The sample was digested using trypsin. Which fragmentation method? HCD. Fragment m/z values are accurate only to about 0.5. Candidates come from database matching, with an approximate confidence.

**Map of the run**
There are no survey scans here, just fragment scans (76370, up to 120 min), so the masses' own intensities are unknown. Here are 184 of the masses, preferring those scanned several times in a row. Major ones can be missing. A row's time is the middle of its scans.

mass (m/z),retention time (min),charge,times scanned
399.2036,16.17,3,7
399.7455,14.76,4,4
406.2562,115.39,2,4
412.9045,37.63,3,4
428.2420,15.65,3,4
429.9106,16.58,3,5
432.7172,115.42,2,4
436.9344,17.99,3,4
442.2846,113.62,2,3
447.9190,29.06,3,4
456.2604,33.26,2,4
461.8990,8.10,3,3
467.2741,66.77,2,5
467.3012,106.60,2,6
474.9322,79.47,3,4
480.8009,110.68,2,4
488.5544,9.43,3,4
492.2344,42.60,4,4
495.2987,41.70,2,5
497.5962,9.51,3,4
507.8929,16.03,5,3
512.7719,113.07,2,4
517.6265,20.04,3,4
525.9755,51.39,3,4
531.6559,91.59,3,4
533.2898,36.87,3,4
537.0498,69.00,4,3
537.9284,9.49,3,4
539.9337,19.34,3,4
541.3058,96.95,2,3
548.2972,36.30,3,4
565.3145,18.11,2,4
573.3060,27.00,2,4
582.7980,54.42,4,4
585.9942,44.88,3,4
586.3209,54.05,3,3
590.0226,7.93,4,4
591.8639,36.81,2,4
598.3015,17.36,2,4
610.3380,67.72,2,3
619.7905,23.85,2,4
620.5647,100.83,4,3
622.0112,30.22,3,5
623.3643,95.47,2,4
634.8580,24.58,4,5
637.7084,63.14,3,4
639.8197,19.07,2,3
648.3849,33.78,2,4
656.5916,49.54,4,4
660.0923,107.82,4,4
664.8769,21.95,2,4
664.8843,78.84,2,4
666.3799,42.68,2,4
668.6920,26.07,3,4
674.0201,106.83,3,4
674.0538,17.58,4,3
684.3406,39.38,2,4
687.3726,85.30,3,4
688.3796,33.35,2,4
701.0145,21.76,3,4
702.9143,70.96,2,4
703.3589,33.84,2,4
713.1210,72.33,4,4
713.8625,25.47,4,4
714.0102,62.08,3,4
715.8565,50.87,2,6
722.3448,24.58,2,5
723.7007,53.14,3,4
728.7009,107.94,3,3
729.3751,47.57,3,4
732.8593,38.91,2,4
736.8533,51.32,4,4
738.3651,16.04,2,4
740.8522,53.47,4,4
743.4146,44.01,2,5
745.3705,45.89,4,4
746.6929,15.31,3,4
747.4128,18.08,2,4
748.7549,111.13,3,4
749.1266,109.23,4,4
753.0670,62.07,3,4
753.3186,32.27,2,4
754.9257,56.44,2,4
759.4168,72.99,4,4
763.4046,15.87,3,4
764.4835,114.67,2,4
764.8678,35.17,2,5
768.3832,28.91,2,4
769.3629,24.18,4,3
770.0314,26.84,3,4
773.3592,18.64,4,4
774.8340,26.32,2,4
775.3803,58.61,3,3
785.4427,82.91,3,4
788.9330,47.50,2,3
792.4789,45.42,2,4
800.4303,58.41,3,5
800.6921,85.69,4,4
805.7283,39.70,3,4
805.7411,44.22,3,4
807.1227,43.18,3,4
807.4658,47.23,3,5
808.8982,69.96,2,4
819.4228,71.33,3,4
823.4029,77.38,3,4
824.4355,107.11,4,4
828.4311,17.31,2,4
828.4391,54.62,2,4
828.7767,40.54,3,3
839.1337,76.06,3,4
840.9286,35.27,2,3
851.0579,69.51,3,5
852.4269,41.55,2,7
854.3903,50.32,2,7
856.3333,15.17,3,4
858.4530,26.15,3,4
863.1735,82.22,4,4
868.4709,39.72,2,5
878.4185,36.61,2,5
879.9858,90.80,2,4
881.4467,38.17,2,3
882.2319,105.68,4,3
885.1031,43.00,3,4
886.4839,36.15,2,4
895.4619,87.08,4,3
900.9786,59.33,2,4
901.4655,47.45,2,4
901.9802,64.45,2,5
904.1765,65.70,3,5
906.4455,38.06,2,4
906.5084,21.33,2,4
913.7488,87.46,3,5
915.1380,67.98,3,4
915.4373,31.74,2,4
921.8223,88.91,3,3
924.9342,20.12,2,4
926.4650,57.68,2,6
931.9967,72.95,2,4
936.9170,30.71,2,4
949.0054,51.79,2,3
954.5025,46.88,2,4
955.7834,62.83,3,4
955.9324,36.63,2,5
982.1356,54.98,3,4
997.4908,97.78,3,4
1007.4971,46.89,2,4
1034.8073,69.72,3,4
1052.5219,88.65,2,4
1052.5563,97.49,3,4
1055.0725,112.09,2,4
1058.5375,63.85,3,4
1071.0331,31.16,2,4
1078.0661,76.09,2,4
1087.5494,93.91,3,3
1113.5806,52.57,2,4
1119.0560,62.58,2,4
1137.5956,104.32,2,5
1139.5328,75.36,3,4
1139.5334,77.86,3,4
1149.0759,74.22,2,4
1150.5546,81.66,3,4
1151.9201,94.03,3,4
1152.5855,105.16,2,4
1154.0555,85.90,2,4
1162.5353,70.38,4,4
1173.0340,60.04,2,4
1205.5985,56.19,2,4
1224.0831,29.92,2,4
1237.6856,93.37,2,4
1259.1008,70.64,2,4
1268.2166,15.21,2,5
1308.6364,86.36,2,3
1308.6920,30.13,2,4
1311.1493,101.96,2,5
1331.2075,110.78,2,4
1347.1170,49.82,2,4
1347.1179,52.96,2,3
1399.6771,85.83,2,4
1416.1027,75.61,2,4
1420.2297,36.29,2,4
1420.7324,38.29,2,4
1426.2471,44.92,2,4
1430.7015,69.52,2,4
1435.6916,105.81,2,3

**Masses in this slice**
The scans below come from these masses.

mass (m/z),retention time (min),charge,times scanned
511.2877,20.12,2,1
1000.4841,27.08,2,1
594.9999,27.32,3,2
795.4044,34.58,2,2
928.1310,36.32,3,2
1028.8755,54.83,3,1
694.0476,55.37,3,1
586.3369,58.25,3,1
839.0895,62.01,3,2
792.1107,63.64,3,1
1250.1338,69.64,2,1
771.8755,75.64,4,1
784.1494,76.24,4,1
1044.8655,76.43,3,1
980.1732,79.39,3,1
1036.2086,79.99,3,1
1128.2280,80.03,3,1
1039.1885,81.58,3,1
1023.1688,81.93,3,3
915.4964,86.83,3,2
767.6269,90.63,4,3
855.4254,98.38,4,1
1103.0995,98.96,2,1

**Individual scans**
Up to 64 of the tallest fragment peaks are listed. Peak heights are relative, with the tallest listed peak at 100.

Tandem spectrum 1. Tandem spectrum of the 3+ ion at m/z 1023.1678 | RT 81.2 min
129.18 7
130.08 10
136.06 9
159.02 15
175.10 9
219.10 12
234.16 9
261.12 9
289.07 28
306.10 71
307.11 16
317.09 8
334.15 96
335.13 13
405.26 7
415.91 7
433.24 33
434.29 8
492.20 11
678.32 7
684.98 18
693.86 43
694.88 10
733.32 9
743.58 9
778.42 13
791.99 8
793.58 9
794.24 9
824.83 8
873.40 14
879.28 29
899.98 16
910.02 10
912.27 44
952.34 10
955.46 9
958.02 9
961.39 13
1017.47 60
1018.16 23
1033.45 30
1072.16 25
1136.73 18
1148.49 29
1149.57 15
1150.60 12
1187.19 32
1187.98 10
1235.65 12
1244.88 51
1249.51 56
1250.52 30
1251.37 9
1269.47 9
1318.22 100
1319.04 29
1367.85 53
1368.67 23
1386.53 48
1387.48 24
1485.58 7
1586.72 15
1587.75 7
Identified fragments:
- immonium W, 159.02
- y1+, 175.10
- y2-NH3+, 289.07
- y2+, 306.10
- b2-NH3+, 317.09
- b2+, 334.15
- b3+, 433.24
- b3+ isotope, 434.29
- y4+, 492.20
- y12++, 693.86
- y6+, 733.32
- y13++, 743.58
- b13++ or y21+++, 791.99
- y14++, 794.24
- y23+++, 879.28
- y16++, 899.98
- b15++, 910.02
- y24+++, 912.27
- y25+++, 961.39
- prec-H2O+++, 1017.47
- b17++, 1018.16
- y9+, 1033.45
- y19++, 1072.16
- y20++, 1136.73
- y10+, 1148.49
- y10+ isotope, 1149.57
- y21++, 1187.19
- y22-H2O++, 1235.65
- y22++, 1244.88
- y11+, 1249.51
- y11+ isotope, 1250.52
- b10+, 1269.47
- y23++, 1318.22
- y24++, 1367.85
- y12+, 1386.53
- y12+ isotope, 1387.48
- y13+, 1485.58
- y14+, 1586.72
- y14+ isotope, 1587.75
ID: WFVFDTETKDLVTVHTDGNEQLSVMR (prob. 99%)

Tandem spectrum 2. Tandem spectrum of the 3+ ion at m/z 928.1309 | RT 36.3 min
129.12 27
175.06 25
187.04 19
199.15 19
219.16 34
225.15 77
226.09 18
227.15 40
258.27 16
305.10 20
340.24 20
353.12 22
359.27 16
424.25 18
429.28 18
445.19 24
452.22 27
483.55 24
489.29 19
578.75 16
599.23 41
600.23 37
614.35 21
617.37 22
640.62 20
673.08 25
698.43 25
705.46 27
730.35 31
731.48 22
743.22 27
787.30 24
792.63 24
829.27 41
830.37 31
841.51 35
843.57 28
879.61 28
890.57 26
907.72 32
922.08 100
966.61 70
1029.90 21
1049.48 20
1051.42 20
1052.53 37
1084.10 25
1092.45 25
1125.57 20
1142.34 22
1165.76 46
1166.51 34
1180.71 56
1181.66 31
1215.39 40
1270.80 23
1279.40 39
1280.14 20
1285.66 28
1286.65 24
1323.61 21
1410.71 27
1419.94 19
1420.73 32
Identified fragments:
- y1-H2O+, 129.12
- b2+, 225.15
- b3+, 353.12
- a4+, 424.25
- b4+, 452.22
- y4+, 489.29
- b5+, 599.23
- y5+, 617.37
- y11++, 640.62
- b12++, 673.08
- y6+, 730.35
- b14-H2O++, 743.22
- b7+, 787.30
- y7+, 829.27
- b16-H2O++, 843.57
- b24+++, 879.61
- prec-H2O+++, 922.08
- y8+, 966.61
- y19++, 1049.48
- y20++, 1092.45
- y21++, 1165.76
- y10+, 1180.71
- y10+ isotope, 1181.66
- y22++, 1215.39
- y23-H2O++, 1270.80
- y23++, 1280.14
- y24++, 1323.61
ID: HSQVFSTAEDN(deam)QSAVTIHVLQGERK (prob. 50%); alternatively HSQVFSTAEDNQ(deam)SAVTIHVLQGERK (prob. 35%); alternatively something else (prob. 15%)
These differ only in where the modification sits.

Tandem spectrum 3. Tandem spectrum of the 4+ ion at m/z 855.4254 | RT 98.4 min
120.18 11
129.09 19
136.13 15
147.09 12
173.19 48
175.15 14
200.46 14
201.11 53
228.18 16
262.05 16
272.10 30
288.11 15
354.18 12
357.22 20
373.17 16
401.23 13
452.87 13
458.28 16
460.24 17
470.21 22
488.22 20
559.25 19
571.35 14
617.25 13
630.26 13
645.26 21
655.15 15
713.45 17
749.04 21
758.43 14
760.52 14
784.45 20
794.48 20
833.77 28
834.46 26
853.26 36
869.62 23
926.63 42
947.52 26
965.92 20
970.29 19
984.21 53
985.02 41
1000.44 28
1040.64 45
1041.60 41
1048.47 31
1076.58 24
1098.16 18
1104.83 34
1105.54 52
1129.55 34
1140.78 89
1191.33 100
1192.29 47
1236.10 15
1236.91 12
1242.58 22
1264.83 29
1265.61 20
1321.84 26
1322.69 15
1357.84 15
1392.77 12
Identified fragments:
- immonium F, 120.18
- a2+, 173.19
- y1+, 175.15
- b2+, 201.11
- b3+, 272.10
- a4+, 373.17
- b4+, 401.23
- a5+, 460.24
- b5-H2O+, 470.21
- b5+, 488.22
- b6-H2O+, 617.25
- y12++, 713.45
- y13++, 749.04
- y22+++, 794.48
- y16++, 869.62
- y17++, 926.63
- y18++, 984.21
- y19++, 1040.64
- y20++, 1105.54
- y21++, 1140.78
- y22++, 1191.33
- y23++, 1264.83
- y24++, 1321.84
- y26++, 1392.77
ID: SLAESFAANFTAELDNAGLAHGTVQWFAAPRR (prob. 99%)

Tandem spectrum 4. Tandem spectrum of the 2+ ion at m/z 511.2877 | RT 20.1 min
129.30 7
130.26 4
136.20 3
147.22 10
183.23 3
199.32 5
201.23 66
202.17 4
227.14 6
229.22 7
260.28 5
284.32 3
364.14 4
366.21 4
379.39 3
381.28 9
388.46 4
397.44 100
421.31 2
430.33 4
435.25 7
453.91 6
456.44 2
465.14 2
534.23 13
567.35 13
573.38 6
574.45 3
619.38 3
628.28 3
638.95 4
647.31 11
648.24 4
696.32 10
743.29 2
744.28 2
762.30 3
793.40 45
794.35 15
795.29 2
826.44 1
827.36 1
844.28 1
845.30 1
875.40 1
Identified fragments:
- y1+, 147.22
- a2+, 201.23
- b2+, 229.22
- y2+, 260.28
- y5++, 284.32
- y7++, 397.44
- y4+, 430.33
- y8++, 453.91
- y5+, 567.35
- y6+, 696.32
- b7-H2O+, 744.28
- b7+, 762.30
- y7+, 793.40
- y7+ isotope, 794.35
- b8+, 875.40
ID: DLPEHAVLK (prob. 95%)

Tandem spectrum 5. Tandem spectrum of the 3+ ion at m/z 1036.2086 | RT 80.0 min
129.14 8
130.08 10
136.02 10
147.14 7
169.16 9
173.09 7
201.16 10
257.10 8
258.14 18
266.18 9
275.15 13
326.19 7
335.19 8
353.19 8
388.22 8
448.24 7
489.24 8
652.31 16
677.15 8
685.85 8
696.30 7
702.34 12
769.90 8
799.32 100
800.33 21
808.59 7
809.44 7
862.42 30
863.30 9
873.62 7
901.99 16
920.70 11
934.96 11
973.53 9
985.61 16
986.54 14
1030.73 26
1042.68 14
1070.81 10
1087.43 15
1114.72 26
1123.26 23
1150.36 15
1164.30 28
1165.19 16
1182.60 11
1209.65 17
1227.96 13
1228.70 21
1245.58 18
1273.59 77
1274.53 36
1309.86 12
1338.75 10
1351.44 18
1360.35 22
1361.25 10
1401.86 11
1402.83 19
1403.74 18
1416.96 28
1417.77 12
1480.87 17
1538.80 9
Identified fragments:
- y1-H2O+, 129.14
- y1-NH3+, 130.08
- immonium Y, 136.02
- y1+, 147.14
- a2+, 173.09
- b2+, 201.16
- y2-H2O+, 257.10
- y2-NH3+, 258.14
- y2+, 275.15
- y3+, 388.22
- y4+, 489.24
- y5+, 652.31
- b11++, 696.30
- b7+, 862.42
- b7+ isotope, 863.30
- b14++, 901.99
- b8-NH3+, 973.53
- b17++, 1042.68
- b19++, 1114.72
- y19++, 1123.26
- b20++, 1164.30
- b21++, 1227.96
- b22++ or y22-H2O++, 1309.86
- b23-H2O++, 1351.44
- b23++, 1360.35
- b24++, 1416.96
- b25++, 1480.87
ID: SLNRIYDQMLRPEWPALGSVQYTIQK (prob. 99%)

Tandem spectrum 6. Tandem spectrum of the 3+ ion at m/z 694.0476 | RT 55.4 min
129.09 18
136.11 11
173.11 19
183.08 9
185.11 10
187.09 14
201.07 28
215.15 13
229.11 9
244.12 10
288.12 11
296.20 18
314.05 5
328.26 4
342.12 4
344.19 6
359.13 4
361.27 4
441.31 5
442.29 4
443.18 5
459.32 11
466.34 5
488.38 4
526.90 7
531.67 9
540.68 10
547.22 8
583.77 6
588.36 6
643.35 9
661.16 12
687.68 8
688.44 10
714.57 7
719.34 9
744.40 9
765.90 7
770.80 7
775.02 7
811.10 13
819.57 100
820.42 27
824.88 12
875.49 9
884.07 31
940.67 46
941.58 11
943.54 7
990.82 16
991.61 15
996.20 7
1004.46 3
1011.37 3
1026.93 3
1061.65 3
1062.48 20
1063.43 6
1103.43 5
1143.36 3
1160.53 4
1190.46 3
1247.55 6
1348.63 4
Identified fragments:
- a2+, 173.11
- b2-H2O+, 183.08
- b2+, 201.07
- y2+, 288.12
- b3-H2O+, 296.20
- b3+, 314.05
- y3-NH3+, 342.12
- y3+, 359.13
- y8++, 441.31
- b4+, 443.18
- y6+, 643.35
- y18+++, 661.16
- prec-H2O+++, 688.44
- y13++, 714.57
- b13++, 719.34
- y7+, 744.40
- y14++, 770.80
- y15++, 819.57
- y16++, 884.07
- y17++, 940.67
- y18++, 990.82
ID: VTLEPLERGFGHTLGNALR (prob. 99%)

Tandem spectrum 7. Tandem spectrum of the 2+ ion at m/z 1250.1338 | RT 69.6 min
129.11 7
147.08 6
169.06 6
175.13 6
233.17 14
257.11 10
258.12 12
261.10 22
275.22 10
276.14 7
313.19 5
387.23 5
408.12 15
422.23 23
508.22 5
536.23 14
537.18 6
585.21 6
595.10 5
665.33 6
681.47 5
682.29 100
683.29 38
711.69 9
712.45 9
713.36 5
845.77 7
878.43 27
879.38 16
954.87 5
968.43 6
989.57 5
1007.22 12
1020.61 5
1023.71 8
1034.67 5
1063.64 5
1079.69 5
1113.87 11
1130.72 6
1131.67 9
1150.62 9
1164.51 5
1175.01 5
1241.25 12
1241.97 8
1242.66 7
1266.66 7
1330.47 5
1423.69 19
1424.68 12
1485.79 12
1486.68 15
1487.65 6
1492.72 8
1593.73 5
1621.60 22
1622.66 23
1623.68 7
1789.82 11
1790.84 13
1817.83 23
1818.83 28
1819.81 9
Identified fragments:
- y1-H2O+, 129.11
- y1+, 147.08
- y2-H2O+, 257.11
- y2-NH3+, 258.12
- y2+, 275.22
- y3+, 422.23
- y4+, 585.21
- y5-NH3+, 665.33
- y5+, 682.29
- y5+ isotope, 683.29
- y7+, 878.43
- y7+ isotope, 879.38
- y8-H2O+, 989.57
- y8+, 1007.22
- b9+, 1020.61
- b10-H2O+, 1131.67
- prec-H2O++, 1241.25
- prec-NH3++, 1241.97
- b13+, 1492.72
- b14+, 1621.60
- b14+ isotope, 1622.66
- a16+, 1789.82
- b16+, 1817.83
- b16+ isotope, 1818.83
ID: ISVVGMYRNEETLEPVPYFQK (prob. 90%)

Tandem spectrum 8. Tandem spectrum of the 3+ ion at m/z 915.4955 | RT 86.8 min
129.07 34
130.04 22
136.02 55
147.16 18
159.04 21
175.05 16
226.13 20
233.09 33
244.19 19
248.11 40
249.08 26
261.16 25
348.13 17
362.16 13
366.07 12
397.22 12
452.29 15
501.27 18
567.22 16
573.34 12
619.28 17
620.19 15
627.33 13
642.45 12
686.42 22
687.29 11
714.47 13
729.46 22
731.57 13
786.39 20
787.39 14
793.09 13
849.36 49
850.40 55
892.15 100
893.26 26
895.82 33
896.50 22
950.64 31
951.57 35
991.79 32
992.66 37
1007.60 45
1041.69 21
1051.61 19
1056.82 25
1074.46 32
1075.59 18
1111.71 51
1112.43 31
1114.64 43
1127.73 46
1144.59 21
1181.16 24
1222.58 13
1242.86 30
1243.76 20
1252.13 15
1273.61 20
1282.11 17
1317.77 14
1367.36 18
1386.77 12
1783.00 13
Identified fragments:
- y1-H2O+, 129.07
- y1+, 147.16
- a2+, 233.09
- b2+, 261.16
- b3+, 362.16
- y6-NH3+, 714.47
- y6+, 731.57
- b8+, 849.36
- b16++, 850.40
- y16++, 892.15
- b18++, 950.64
- y18++, 991.79
- b19++, 1007.60
- y19++, 1041.69
- y21++, 1127.73
- y10+, 1144.59
- y23++, 1242.86
- y11+, 1273.61
- y12+, 1386.77
- y16+, 1783.00
ID: IFTEDGVSIPVTVIEVEANRVTQ(deam)VK (prob. 65%); alternatively IFTEDGVSIPVTVIEVEAN(deam)RVTQVK (prob. 30%)
These differ only in where the modification sits.

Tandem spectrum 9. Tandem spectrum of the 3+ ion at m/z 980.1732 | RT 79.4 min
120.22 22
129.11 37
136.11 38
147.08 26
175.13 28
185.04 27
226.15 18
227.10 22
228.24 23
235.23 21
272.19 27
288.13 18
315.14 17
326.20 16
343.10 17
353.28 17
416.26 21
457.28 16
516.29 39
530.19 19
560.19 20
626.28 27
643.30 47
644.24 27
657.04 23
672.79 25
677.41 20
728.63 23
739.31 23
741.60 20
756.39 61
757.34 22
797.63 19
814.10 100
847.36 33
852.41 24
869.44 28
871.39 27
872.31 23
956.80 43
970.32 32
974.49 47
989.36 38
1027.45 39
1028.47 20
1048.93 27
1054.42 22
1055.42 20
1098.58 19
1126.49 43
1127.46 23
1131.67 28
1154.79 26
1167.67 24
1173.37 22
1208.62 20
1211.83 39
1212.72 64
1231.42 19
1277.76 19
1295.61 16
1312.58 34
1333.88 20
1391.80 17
Identified fragments:
- y1+, 175.13
- y2+, 272.19
- y4+, 516.29
- b12++ or y11++, 657.04
- y14++ or b15++, 814.10
- b23+++, 852.41
- y15++, 871.39
- y17++, 956.80
- prec-H2O+++, 974.49
- b9+, 1027.45
- b9+ isotope, 1028.47
- b21++, 1154.79
- b22++, 1211.83
- b23++, 1277.76
- b12-NH3+ or y11-NH3+, 1295.61
- b12+, 1312.58
ID: VNRDNISLDLGN(deam)NAEAVILREDMLPR (prob. 65%); alternatively VNRDNISLDLGNN(deam)AEAVILREDMLPR (prob. 15%); alternatively something else (prob. 20%)
These differ only in where the modification sits.

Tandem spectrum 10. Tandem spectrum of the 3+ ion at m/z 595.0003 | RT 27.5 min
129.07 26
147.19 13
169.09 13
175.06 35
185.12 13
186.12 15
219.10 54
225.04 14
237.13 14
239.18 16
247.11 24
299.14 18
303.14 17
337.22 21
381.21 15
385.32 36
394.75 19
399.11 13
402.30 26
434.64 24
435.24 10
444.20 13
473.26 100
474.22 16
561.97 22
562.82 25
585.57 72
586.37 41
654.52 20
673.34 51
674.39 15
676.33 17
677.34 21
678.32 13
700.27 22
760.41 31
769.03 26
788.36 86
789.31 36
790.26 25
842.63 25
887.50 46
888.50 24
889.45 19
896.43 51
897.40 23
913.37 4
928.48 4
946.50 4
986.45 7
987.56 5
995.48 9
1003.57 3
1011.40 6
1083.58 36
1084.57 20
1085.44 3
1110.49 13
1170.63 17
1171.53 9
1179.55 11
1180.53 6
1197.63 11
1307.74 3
Identified fragments:
- y1+, 175.06
- a2+, 219.10
- y4++, 237.13
- b2+, 247.11
- y2+, 303.14
- y6++, 337.22
- y7++, 394.75
- b7++, 399.11
- y3+, 402.30
- y8-H2O++, 435.24
- y8++, 444.20
- y4+, 473.26
- y4+ isotope, 474.22
- y15+++, 561.97
- y11++, 585.57
- y5+, 586.37
- y12++, 654.52
- y6+, 673.34
- y6+ isotope, 674.39
- b6+, 700.27
- y14++, 769.03
- y7+, 788.36
- y7+ isotope, 789.31
- y15++, 842.63
- y8+, 887.50
- y8+ isotope, 888.50
- b8+, 896.43
- b8+ isotope, 897.40
- y9+, 986.45
- y9+ isotope, 987.56
- b9+, 995.48
- y10+, 1083.58
- y10+ isotope, 1084.57
- b10+, 1110.49
- y11+, 1170.63
- y11+ isotope, 1171.53
- b11-H2O+, 1179.55
- b11+, 1197.63
- y12+, 1307.74
ID: VFQTHSPVVDSIAVKR (prob. 99%)

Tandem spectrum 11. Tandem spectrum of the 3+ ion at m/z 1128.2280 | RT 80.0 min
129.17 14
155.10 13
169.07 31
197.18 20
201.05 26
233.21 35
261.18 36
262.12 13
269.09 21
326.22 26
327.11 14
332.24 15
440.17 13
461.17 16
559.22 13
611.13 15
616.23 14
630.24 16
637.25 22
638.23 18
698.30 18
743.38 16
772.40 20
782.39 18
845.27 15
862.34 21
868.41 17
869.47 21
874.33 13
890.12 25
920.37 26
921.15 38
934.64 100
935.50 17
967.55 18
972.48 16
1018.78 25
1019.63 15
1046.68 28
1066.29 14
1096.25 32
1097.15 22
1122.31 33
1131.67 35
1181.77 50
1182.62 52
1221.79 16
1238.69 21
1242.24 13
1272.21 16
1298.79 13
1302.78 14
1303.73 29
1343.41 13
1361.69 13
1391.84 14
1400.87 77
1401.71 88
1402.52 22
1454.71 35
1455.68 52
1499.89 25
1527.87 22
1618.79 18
Identified fragments: no assignments
ID: unassigned

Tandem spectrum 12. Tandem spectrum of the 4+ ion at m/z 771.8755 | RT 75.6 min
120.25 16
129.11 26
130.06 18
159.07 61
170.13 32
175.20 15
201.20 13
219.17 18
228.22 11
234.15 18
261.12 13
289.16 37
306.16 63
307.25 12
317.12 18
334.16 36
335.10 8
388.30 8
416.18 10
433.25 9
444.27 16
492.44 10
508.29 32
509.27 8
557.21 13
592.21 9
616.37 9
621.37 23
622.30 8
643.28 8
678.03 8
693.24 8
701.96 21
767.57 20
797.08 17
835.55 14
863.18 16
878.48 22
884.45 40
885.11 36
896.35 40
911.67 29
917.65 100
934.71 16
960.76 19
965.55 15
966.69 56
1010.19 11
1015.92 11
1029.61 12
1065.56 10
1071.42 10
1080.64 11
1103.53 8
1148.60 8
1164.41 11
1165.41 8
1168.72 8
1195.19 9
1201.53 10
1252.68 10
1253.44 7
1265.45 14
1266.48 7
Identified fragments:
- immonium F, 120.25
- immonium W, 159.07
- y1+, 175.20
- a2+, 306.16
- b2+, 334.16
- b3+, 433.25
- y4+, 508.29
- y4+ isotope, 509.27
- y5+, 621.37
- y5+ isotope, 622.30
- y12++, 701.96
- y22+++, 835.55
- y7+, 878.48
- y23+++, 884.45
- y24+++, 917.65
- y17++, 965.55
- y25+++, 966.69
- y18++, 1029.61
- b19++, 1103.53
- y10+, 1164.41
- y10+ isotope, 1165.41
- y21++, 1195.19
- y22++ or b10-NH3+, 1252.68
- y11+, 1265.45
- y11+ isotope, 1266.48
ID: WFVFDTETKDLVTVHTDGNEQLSVM(ox)R with an M+1 precursor (prob. 90%)

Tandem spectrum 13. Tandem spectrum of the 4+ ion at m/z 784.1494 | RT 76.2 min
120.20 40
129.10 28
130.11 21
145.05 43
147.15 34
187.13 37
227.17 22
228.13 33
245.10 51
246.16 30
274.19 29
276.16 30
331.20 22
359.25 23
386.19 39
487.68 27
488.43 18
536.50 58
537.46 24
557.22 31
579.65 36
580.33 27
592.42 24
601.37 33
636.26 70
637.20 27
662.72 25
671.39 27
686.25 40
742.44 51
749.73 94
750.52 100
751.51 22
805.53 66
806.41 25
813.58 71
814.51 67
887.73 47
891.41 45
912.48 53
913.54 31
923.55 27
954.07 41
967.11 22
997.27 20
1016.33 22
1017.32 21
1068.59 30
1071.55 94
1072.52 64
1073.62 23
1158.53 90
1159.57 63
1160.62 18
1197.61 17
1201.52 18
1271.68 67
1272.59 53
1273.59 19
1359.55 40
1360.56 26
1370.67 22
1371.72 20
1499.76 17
Identified fragments:
- immonium F, 120.20
- y1-H2O+, 129.10
- b2+, 145.05
- y1+, 147.15
- y2-H2O+, 228.13
- b3+, 274.19
- b4+, 331.20
- y3+, 359.25
- y8++, 487.68
- y9++, 536.50
- y16+++ or b12-H2O++, 592.42
- b12++, 601.37
- b14-H2O++, 671.39
- y25+++, 891.41
- y18++, 967.11
- y28+++, 997.27
- b10+ or y29+++, 1016.33
- y9+, 1071.55
- y9+ isotope, 1072.52
- y10+, 1158.53
- y10+ isotope, 1159.57
- b12+, 1201.52
- y11+, 1271.68
- y11+ isotope, 1272.59
- b14+, 1359.55
- b14+ isotope, 1360.56
- y12+, 1370.67
- y12+ isotope, 1371.72
ID: SGEGMGIRLDNASAFQ(deam)GAVISPHYDSLLVK (prob. 50%); alternatively SGEGMGIRLDNASAFQGAVISPHYDSLLVK with an M+1 precursor (prob. 30%); alternatively something else (prob. 20%)
The extra dalton could be deamidation or an isotope peak.

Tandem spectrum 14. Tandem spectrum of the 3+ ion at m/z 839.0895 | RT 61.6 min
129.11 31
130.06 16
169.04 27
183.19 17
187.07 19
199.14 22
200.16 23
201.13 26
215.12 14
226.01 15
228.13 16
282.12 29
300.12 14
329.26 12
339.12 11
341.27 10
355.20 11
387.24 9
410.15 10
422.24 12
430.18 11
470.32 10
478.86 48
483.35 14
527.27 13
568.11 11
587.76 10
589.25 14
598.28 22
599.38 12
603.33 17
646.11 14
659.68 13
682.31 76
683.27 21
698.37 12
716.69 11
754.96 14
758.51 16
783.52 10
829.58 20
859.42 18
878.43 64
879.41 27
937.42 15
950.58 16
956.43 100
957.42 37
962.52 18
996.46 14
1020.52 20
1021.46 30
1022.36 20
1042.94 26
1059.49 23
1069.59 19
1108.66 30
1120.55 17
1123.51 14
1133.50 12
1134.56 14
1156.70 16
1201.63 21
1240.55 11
Against scan 7, the neutral mass is about 15.99 Da heavier. The peaks in common include scan 7's y3+, y5+ and y7+.
Identified fragments:
- y1-H2O+, 129.11
- b2+, 201.13
- b3-H2O+, 282.12
- b3+, 300.12
- y3+, 422.24
- b6+, 603.33
- y5+, 682.31
- y5+ isotope, 683.27
- b12++, 698.37
- b13++, 754.96
- y7+, 878.43
- y7+ isotope, 879.41
- y16-H2O++, 1021.46
- y17++, 1059.49
- y18++, 1108.66
- y9+, 1120.55
- y20++, 1201.63
ID: ISVVGM(ox)YRNEETLEPVPYFQK (prob. 99%)

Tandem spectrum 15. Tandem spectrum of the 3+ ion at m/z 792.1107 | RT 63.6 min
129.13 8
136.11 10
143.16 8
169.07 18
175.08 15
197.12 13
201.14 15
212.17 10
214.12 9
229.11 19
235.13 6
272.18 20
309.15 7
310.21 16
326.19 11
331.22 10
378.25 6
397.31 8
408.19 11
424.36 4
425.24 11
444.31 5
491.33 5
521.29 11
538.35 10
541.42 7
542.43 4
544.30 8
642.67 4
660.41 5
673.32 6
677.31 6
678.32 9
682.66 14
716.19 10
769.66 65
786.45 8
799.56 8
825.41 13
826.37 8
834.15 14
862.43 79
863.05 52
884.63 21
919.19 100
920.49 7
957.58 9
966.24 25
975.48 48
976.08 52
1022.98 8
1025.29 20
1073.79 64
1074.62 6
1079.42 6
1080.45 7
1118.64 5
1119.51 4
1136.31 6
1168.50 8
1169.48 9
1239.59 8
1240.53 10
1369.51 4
Identified fragments: no assignments
ID: unknown

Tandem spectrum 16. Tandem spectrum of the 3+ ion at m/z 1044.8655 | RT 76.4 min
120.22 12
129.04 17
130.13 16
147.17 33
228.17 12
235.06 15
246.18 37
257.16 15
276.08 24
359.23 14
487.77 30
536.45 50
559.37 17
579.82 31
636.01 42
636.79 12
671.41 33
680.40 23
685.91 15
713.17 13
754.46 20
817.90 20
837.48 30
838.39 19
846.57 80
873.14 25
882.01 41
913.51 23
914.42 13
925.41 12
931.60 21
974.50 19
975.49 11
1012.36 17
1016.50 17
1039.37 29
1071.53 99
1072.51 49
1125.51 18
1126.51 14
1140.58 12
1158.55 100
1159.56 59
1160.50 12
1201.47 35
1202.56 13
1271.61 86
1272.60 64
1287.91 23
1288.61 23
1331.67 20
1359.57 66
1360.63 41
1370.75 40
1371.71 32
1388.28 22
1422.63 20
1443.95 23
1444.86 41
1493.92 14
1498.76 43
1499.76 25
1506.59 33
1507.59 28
Identified fragments:
- y1-H2O+, 129.04
- y1+, 147.17
- y2+, 246.18
- y3+, 359.23
- y8++, 487.77
- y9++, 536.45
- y5+, 559.37
- y10++, 579.82
- b14++, 680.40
- y12++, 685.91
- b16++, 817.90
- y7+, 837.48
- y7+ isotope, 838.39
- b17++, 846.57
- b18++, 882.01
- b27+++, 925.41
- b19++, 931.60
- y8+, 974.50
- y8+ isotope, 975.49
- b10+, 1016.50
- y9+, 1071.53
- y9+ isotope, 1072.51
- y10-H2O+, 1140.58
- y10+, 1158.55
- y10+ isotope, 1159.56
- b12+, 1201.47
- b12+ isotope, 1202.56
- y11+, 1271.61
- y11+ isotope, 1272.60
- b25++, 1287.91
- b13+, 1288.61
- b14+, 1359.57
- b14+ isotope, 1360.63
- y12+, 1370.75
- y12+ isotope, 1371.71
- b28++, 1443.95
- b29++, 1493.92
- y14+, 1498.76
- y14+ isotope, 1499.76
- b15+, 1506.59
- b15+ isotope, 1507.59
ID: SGEGMGIRLDNASAFQGAVISPHYDSLLVK (prob. 99%)

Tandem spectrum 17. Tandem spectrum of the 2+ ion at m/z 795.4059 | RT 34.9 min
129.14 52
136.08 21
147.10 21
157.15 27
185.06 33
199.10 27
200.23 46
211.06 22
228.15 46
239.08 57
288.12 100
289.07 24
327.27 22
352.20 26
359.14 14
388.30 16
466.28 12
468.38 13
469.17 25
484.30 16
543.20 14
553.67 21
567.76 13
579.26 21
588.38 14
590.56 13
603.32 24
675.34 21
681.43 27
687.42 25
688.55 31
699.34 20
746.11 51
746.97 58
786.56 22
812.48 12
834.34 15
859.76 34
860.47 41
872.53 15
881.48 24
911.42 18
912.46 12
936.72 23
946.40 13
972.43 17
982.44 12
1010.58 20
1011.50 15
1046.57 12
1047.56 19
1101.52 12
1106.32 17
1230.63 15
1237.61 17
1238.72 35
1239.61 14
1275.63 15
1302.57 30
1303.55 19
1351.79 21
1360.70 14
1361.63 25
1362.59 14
Identified fragments:
- a1+, 129.14
- y1+, 147.10
- a2+, 200.23
- b2-NH3+, 211.06
- b2+, 228.15
- y4+, 466.28
- b5+, 543.20
- y5+, 579.26
- b6-H2O+, 681.43
- b6+, 699.34
- prec-H2O++, 786.56
- y9+, 1047.56
- y10-NH3+, 1101.52
- y11-NH3+, 1230.63
ID: RADEARPNTIDFGK (prob. 75%); alternatively LAETQEEISAEVAAK with an M+1 precursor (prob. 15%)
The fragments do not clearly separate these candidates.

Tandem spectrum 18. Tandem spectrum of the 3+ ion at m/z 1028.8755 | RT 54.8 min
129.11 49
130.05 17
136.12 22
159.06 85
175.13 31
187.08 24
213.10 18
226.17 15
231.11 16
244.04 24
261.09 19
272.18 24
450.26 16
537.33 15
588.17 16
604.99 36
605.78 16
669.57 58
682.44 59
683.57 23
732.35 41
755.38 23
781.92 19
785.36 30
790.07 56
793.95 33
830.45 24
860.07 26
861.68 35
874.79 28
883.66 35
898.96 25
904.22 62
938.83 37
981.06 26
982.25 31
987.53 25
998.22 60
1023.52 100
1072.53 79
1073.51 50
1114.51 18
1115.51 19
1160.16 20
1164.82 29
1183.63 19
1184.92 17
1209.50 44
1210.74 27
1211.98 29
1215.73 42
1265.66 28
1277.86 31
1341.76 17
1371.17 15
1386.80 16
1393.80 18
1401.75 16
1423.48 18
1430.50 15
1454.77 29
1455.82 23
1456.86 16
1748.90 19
Identified fragments:
- immonium W, 159.06
- y1+, 175.13
- b2+, 261.09
- y11++, 669.57
- b11++, 682.44
- b12++, 732.35
- y13++, 755.38
- b21+++, 790.07
- y6+, 830.45
- y15++, 861.68
- b15++, 874.79
- y23+++, 904.22
- b16++, 938.83
- y17++, 982.25
- b17-H2O++, 998.22
- y9+, 1072.53
- y9+ isotope, 1073.51
- b21++, 1184.92
- y10+, 1209.50
- b22++, 1277.86
ID: FIDNPRHIEIQVLGDKHGNALWLNER (prob. 90%)

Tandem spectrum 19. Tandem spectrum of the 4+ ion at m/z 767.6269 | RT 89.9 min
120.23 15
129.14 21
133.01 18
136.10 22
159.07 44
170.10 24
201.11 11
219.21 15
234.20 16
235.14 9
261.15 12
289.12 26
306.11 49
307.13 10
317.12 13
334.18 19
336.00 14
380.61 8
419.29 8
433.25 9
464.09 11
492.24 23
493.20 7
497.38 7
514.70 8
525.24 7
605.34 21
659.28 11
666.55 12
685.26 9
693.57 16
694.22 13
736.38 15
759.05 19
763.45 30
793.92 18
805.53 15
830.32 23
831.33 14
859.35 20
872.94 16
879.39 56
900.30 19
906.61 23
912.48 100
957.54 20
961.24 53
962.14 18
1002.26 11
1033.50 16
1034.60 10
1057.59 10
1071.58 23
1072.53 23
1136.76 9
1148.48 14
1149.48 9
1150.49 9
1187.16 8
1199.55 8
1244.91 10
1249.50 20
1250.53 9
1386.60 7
Same neutral mass as scan 1, at another charge, but 9 min later. Shared peaks include scan 1's y12+, y14++, y20++, y21++, y22++, y23+++, y24+++ and y25+++.
Identified fragments:
- immonium W, 159.07
- y2-NH3+, 289.12
- y2+, 306.11
- b2+, 334.18
- b3+, 433.25
- y4+, 492.24
- y4+ isotope, 493.20
- y5+, 605.34
- prec-H2O++++, 763.45
- y14++, 793.92
- y22+++, 830.32
- y23+++, 879.39
- y24+++, 912.48
- y17++, 957.54
- y25+++, 961.24
- y9+, 1033.50
- y9+ isotope, 1034.60
- y20++, 1136.76
- y10+, 1148.48
- y10+ isotope, 1149.48
- y21++, 1187.16
- y22++, 1244.91
- y11+, 1249.50
- y11+ isotope, 1250.53
- y12+, 1386.60
ID: WFVFDTETKDLVTVHTDGNEQLSVMR (prob. 99%)

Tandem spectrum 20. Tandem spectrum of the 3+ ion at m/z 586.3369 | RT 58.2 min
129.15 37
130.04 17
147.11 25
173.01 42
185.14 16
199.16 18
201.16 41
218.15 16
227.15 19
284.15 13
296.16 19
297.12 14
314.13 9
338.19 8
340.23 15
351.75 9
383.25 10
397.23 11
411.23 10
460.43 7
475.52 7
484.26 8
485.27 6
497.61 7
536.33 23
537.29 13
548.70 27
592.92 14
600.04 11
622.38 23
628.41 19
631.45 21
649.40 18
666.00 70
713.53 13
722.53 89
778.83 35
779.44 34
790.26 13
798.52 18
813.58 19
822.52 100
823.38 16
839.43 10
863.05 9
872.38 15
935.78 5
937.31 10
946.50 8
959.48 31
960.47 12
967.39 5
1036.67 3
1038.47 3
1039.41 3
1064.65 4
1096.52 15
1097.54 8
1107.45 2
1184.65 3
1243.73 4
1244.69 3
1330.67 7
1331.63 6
Identified fragments:
- y1-H2O+, 129.15
- y1+, 147.11
- a2+, 173.01
- b2+, 201.16
- b3-H2O+, 296.16
- b3+, 314.13
- y9++ or y14+++, 548.70
- y11++, 666.00
- y12-H2O++, 713.53
- y12++, 722.53
- y13++, 778.83
- b7+, 798.52
- y14-H2O++, 813.58
- y14++, 822.52
- y7+, 872.38
- y8+, 959.48
- y8+ isotope, 960.47
- y9+, 1096.52
- y9+ isotope, 1097.54
- y10+, 1243.73
- y10+ isotope, 1244.69
- y11+, 1330.67
- y11+ isotope, 1331.63
ID: LSIISFHSLEDRIVK (prob. 99%)

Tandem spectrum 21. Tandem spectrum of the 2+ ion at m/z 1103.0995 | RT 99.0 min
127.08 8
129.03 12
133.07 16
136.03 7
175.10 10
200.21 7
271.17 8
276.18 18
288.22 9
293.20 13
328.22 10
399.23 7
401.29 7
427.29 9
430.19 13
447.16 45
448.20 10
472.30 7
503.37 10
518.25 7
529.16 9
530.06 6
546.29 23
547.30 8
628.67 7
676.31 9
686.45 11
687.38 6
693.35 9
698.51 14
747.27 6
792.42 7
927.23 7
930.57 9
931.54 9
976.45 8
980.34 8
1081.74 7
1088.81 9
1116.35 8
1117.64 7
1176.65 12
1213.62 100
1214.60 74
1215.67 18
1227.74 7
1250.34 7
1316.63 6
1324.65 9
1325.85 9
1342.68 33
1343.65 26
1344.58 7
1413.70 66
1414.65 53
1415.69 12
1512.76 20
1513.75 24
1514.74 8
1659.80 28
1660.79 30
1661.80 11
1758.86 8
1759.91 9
Identified fragments:
- y1+, 175.10
- y2-NH3+, 271.17
- b2+, 276.18
- y2+, 288.22
- y3+, 401.29
- b3-NH3+, 430.19
- b3+, 447.16
- b3+ isotope, 448.20
- y4+, 472.30
- a4+, 518.25
- b4-NH3+, 529.16
- b4+, 546.29
- b4+ isotope, 547.30
- b5-NH3+, 676.31
- y6+, 686.45
- b5+, 693.35
- y13-H2O++, 698.51
- b6+, 792.42
- y8+, 930.57
- b10+, 1176.65
- y11+, 1213.62
- y11+ isotope, 1214.60
- y12-H2O+, 1324.65
- y12+, 1342.68
- y12+ isotope, 1343.65
- y13+, 1413.70
- y13+ isotope, 1414.65
- y14+, 1512.76
- y15+, 1659.80
- y15+ isotope, 1660.79
- y16+, 1758.86
- y16+ isotope, 1759.91
ID: FQK(carb)VFVAEPSVEDTIAILR (prob. 90%)

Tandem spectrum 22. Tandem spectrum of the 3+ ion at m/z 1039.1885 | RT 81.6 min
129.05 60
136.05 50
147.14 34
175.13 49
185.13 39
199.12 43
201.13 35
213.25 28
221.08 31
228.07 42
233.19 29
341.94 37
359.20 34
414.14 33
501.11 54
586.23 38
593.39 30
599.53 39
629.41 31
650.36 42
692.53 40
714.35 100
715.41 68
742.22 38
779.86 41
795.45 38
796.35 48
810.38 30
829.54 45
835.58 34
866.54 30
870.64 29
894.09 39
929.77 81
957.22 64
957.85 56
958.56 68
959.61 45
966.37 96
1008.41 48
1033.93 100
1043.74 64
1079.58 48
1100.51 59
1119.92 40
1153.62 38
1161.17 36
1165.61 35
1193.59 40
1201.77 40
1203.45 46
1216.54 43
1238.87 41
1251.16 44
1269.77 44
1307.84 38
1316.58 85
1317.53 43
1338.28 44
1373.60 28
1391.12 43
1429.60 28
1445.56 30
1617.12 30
Identified fragments:
- y1+, 175.13
- a2+, 201.13
- y3+, 359.20
- y6+, 714.35
- y7+, 829.54
- b17++, 1008.41
- y9+, 1043.74
- y10+, 1100.51
- b21++, 1201.77
- y12+, 1316.58
- y12+ isotope, 1317.53
- y13+, 1445.56
ID: VEQRTDLDKLVIEMETN(deam)GTIDPEEAIR (prob. 85%); alternatively something else (prob. 15%)

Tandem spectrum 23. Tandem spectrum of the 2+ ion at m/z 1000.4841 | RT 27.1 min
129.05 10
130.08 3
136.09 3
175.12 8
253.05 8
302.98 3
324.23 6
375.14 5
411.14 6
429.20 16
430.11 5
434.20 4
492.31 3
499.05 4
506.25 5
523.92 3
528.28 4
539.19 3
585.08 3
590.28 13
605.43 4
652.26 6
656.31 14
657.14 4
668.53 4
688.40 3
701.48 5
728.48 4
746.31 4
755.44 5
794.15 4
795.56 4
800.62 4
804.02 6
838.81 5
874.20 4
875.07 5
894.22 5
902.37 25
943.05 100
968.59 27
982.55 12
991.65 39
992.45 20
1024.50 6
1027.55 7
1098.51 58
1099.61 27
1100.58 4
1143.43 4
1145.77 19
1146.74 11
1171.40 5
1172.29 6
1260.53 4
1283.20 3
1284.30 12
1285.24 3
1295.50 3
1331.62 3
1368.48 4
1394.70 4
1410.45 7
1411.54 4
Identified fragments:
- y1+, 175.12
- b2+, 253.05
- b3+, 324.23
- b4+, 411.14
- y4+, 434.20
- b5-H2O+, 506.25
- y5+, 590.28
- b6+, 652.26
- a7+, 755.44
- y14++, 795.56
- y17++, 943.05
- prec-H2O++, 991.65
- b12+, 1295.50
- y12-NH3+, 1331.62
- b13+, 1410.45
- b13+ isotope, 1411.54
ID: DHASIQMNVAEVDRTTGR (prob. 99%)

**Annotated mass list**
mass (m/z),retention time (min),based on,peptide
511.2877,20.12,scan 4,DLPEHAVLK
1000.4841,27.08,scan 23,DHASIQMNVAEVDRTTGR
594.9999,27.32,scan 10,VFQTHSPVVDSIAVKR
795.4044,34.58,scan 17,RADEARPNTIDFGK (uncertain)
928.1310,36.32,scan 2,HSQVFSTAEDN(deam)QSAVTIHVLQGERK (site uncertain)
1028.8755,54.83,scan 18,FIDNPRHIEIQVLGDKHGNALWLNER
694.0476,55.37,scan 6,VTLEPLERGFGHTLGNALR
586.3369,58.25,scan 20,LSIISFHSLEDRIVK
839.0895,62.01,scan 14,ISVVGM(ox)YRNEETLEPVPYFQK
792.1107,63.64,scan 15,unassigned
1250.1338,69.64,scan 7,ISVVGMYRNEETLEPVPYFQK
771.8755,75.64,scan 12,WFVFDTETKDLVTVHTDGNEQLSVM(ox)R with an M+1 precursor
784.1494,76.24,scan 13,SGEGMGIRLDNASAFQ(deam)GAVISPHYDSLLVK (only a guess)
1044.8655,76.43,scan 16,SGEGMGIRLDNASAFQGAVISPHYDSLLVK
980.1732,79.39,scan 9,VNRDNISLDLGN(deam)NAEAVILREDMLPR (uncertain)
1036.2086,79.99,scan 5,SLNRIYDQMLRPEWPALGSVQYTIQK
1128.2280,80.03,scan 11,unassigned
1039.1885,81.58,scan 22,VEQRTDLDKLVIEMETN(deam)GTIDPEEAIR
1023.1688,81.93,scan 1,WFVFDTETKDLVTVHTDGNEQLSVMR
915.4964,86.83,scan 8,IFTEDGVSIPVTVIEVEANRVTQ(deam)VK (site uncertain)
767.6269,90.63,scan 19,WFVFDTETKDLVTVHTDGNEQLSVMR
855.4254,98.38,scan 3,SLAESFAANFTAELDNAGLAHGTVQWFAAPRR
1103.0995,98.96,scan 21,FQK(carb)VFVAEPSVEDTIAILR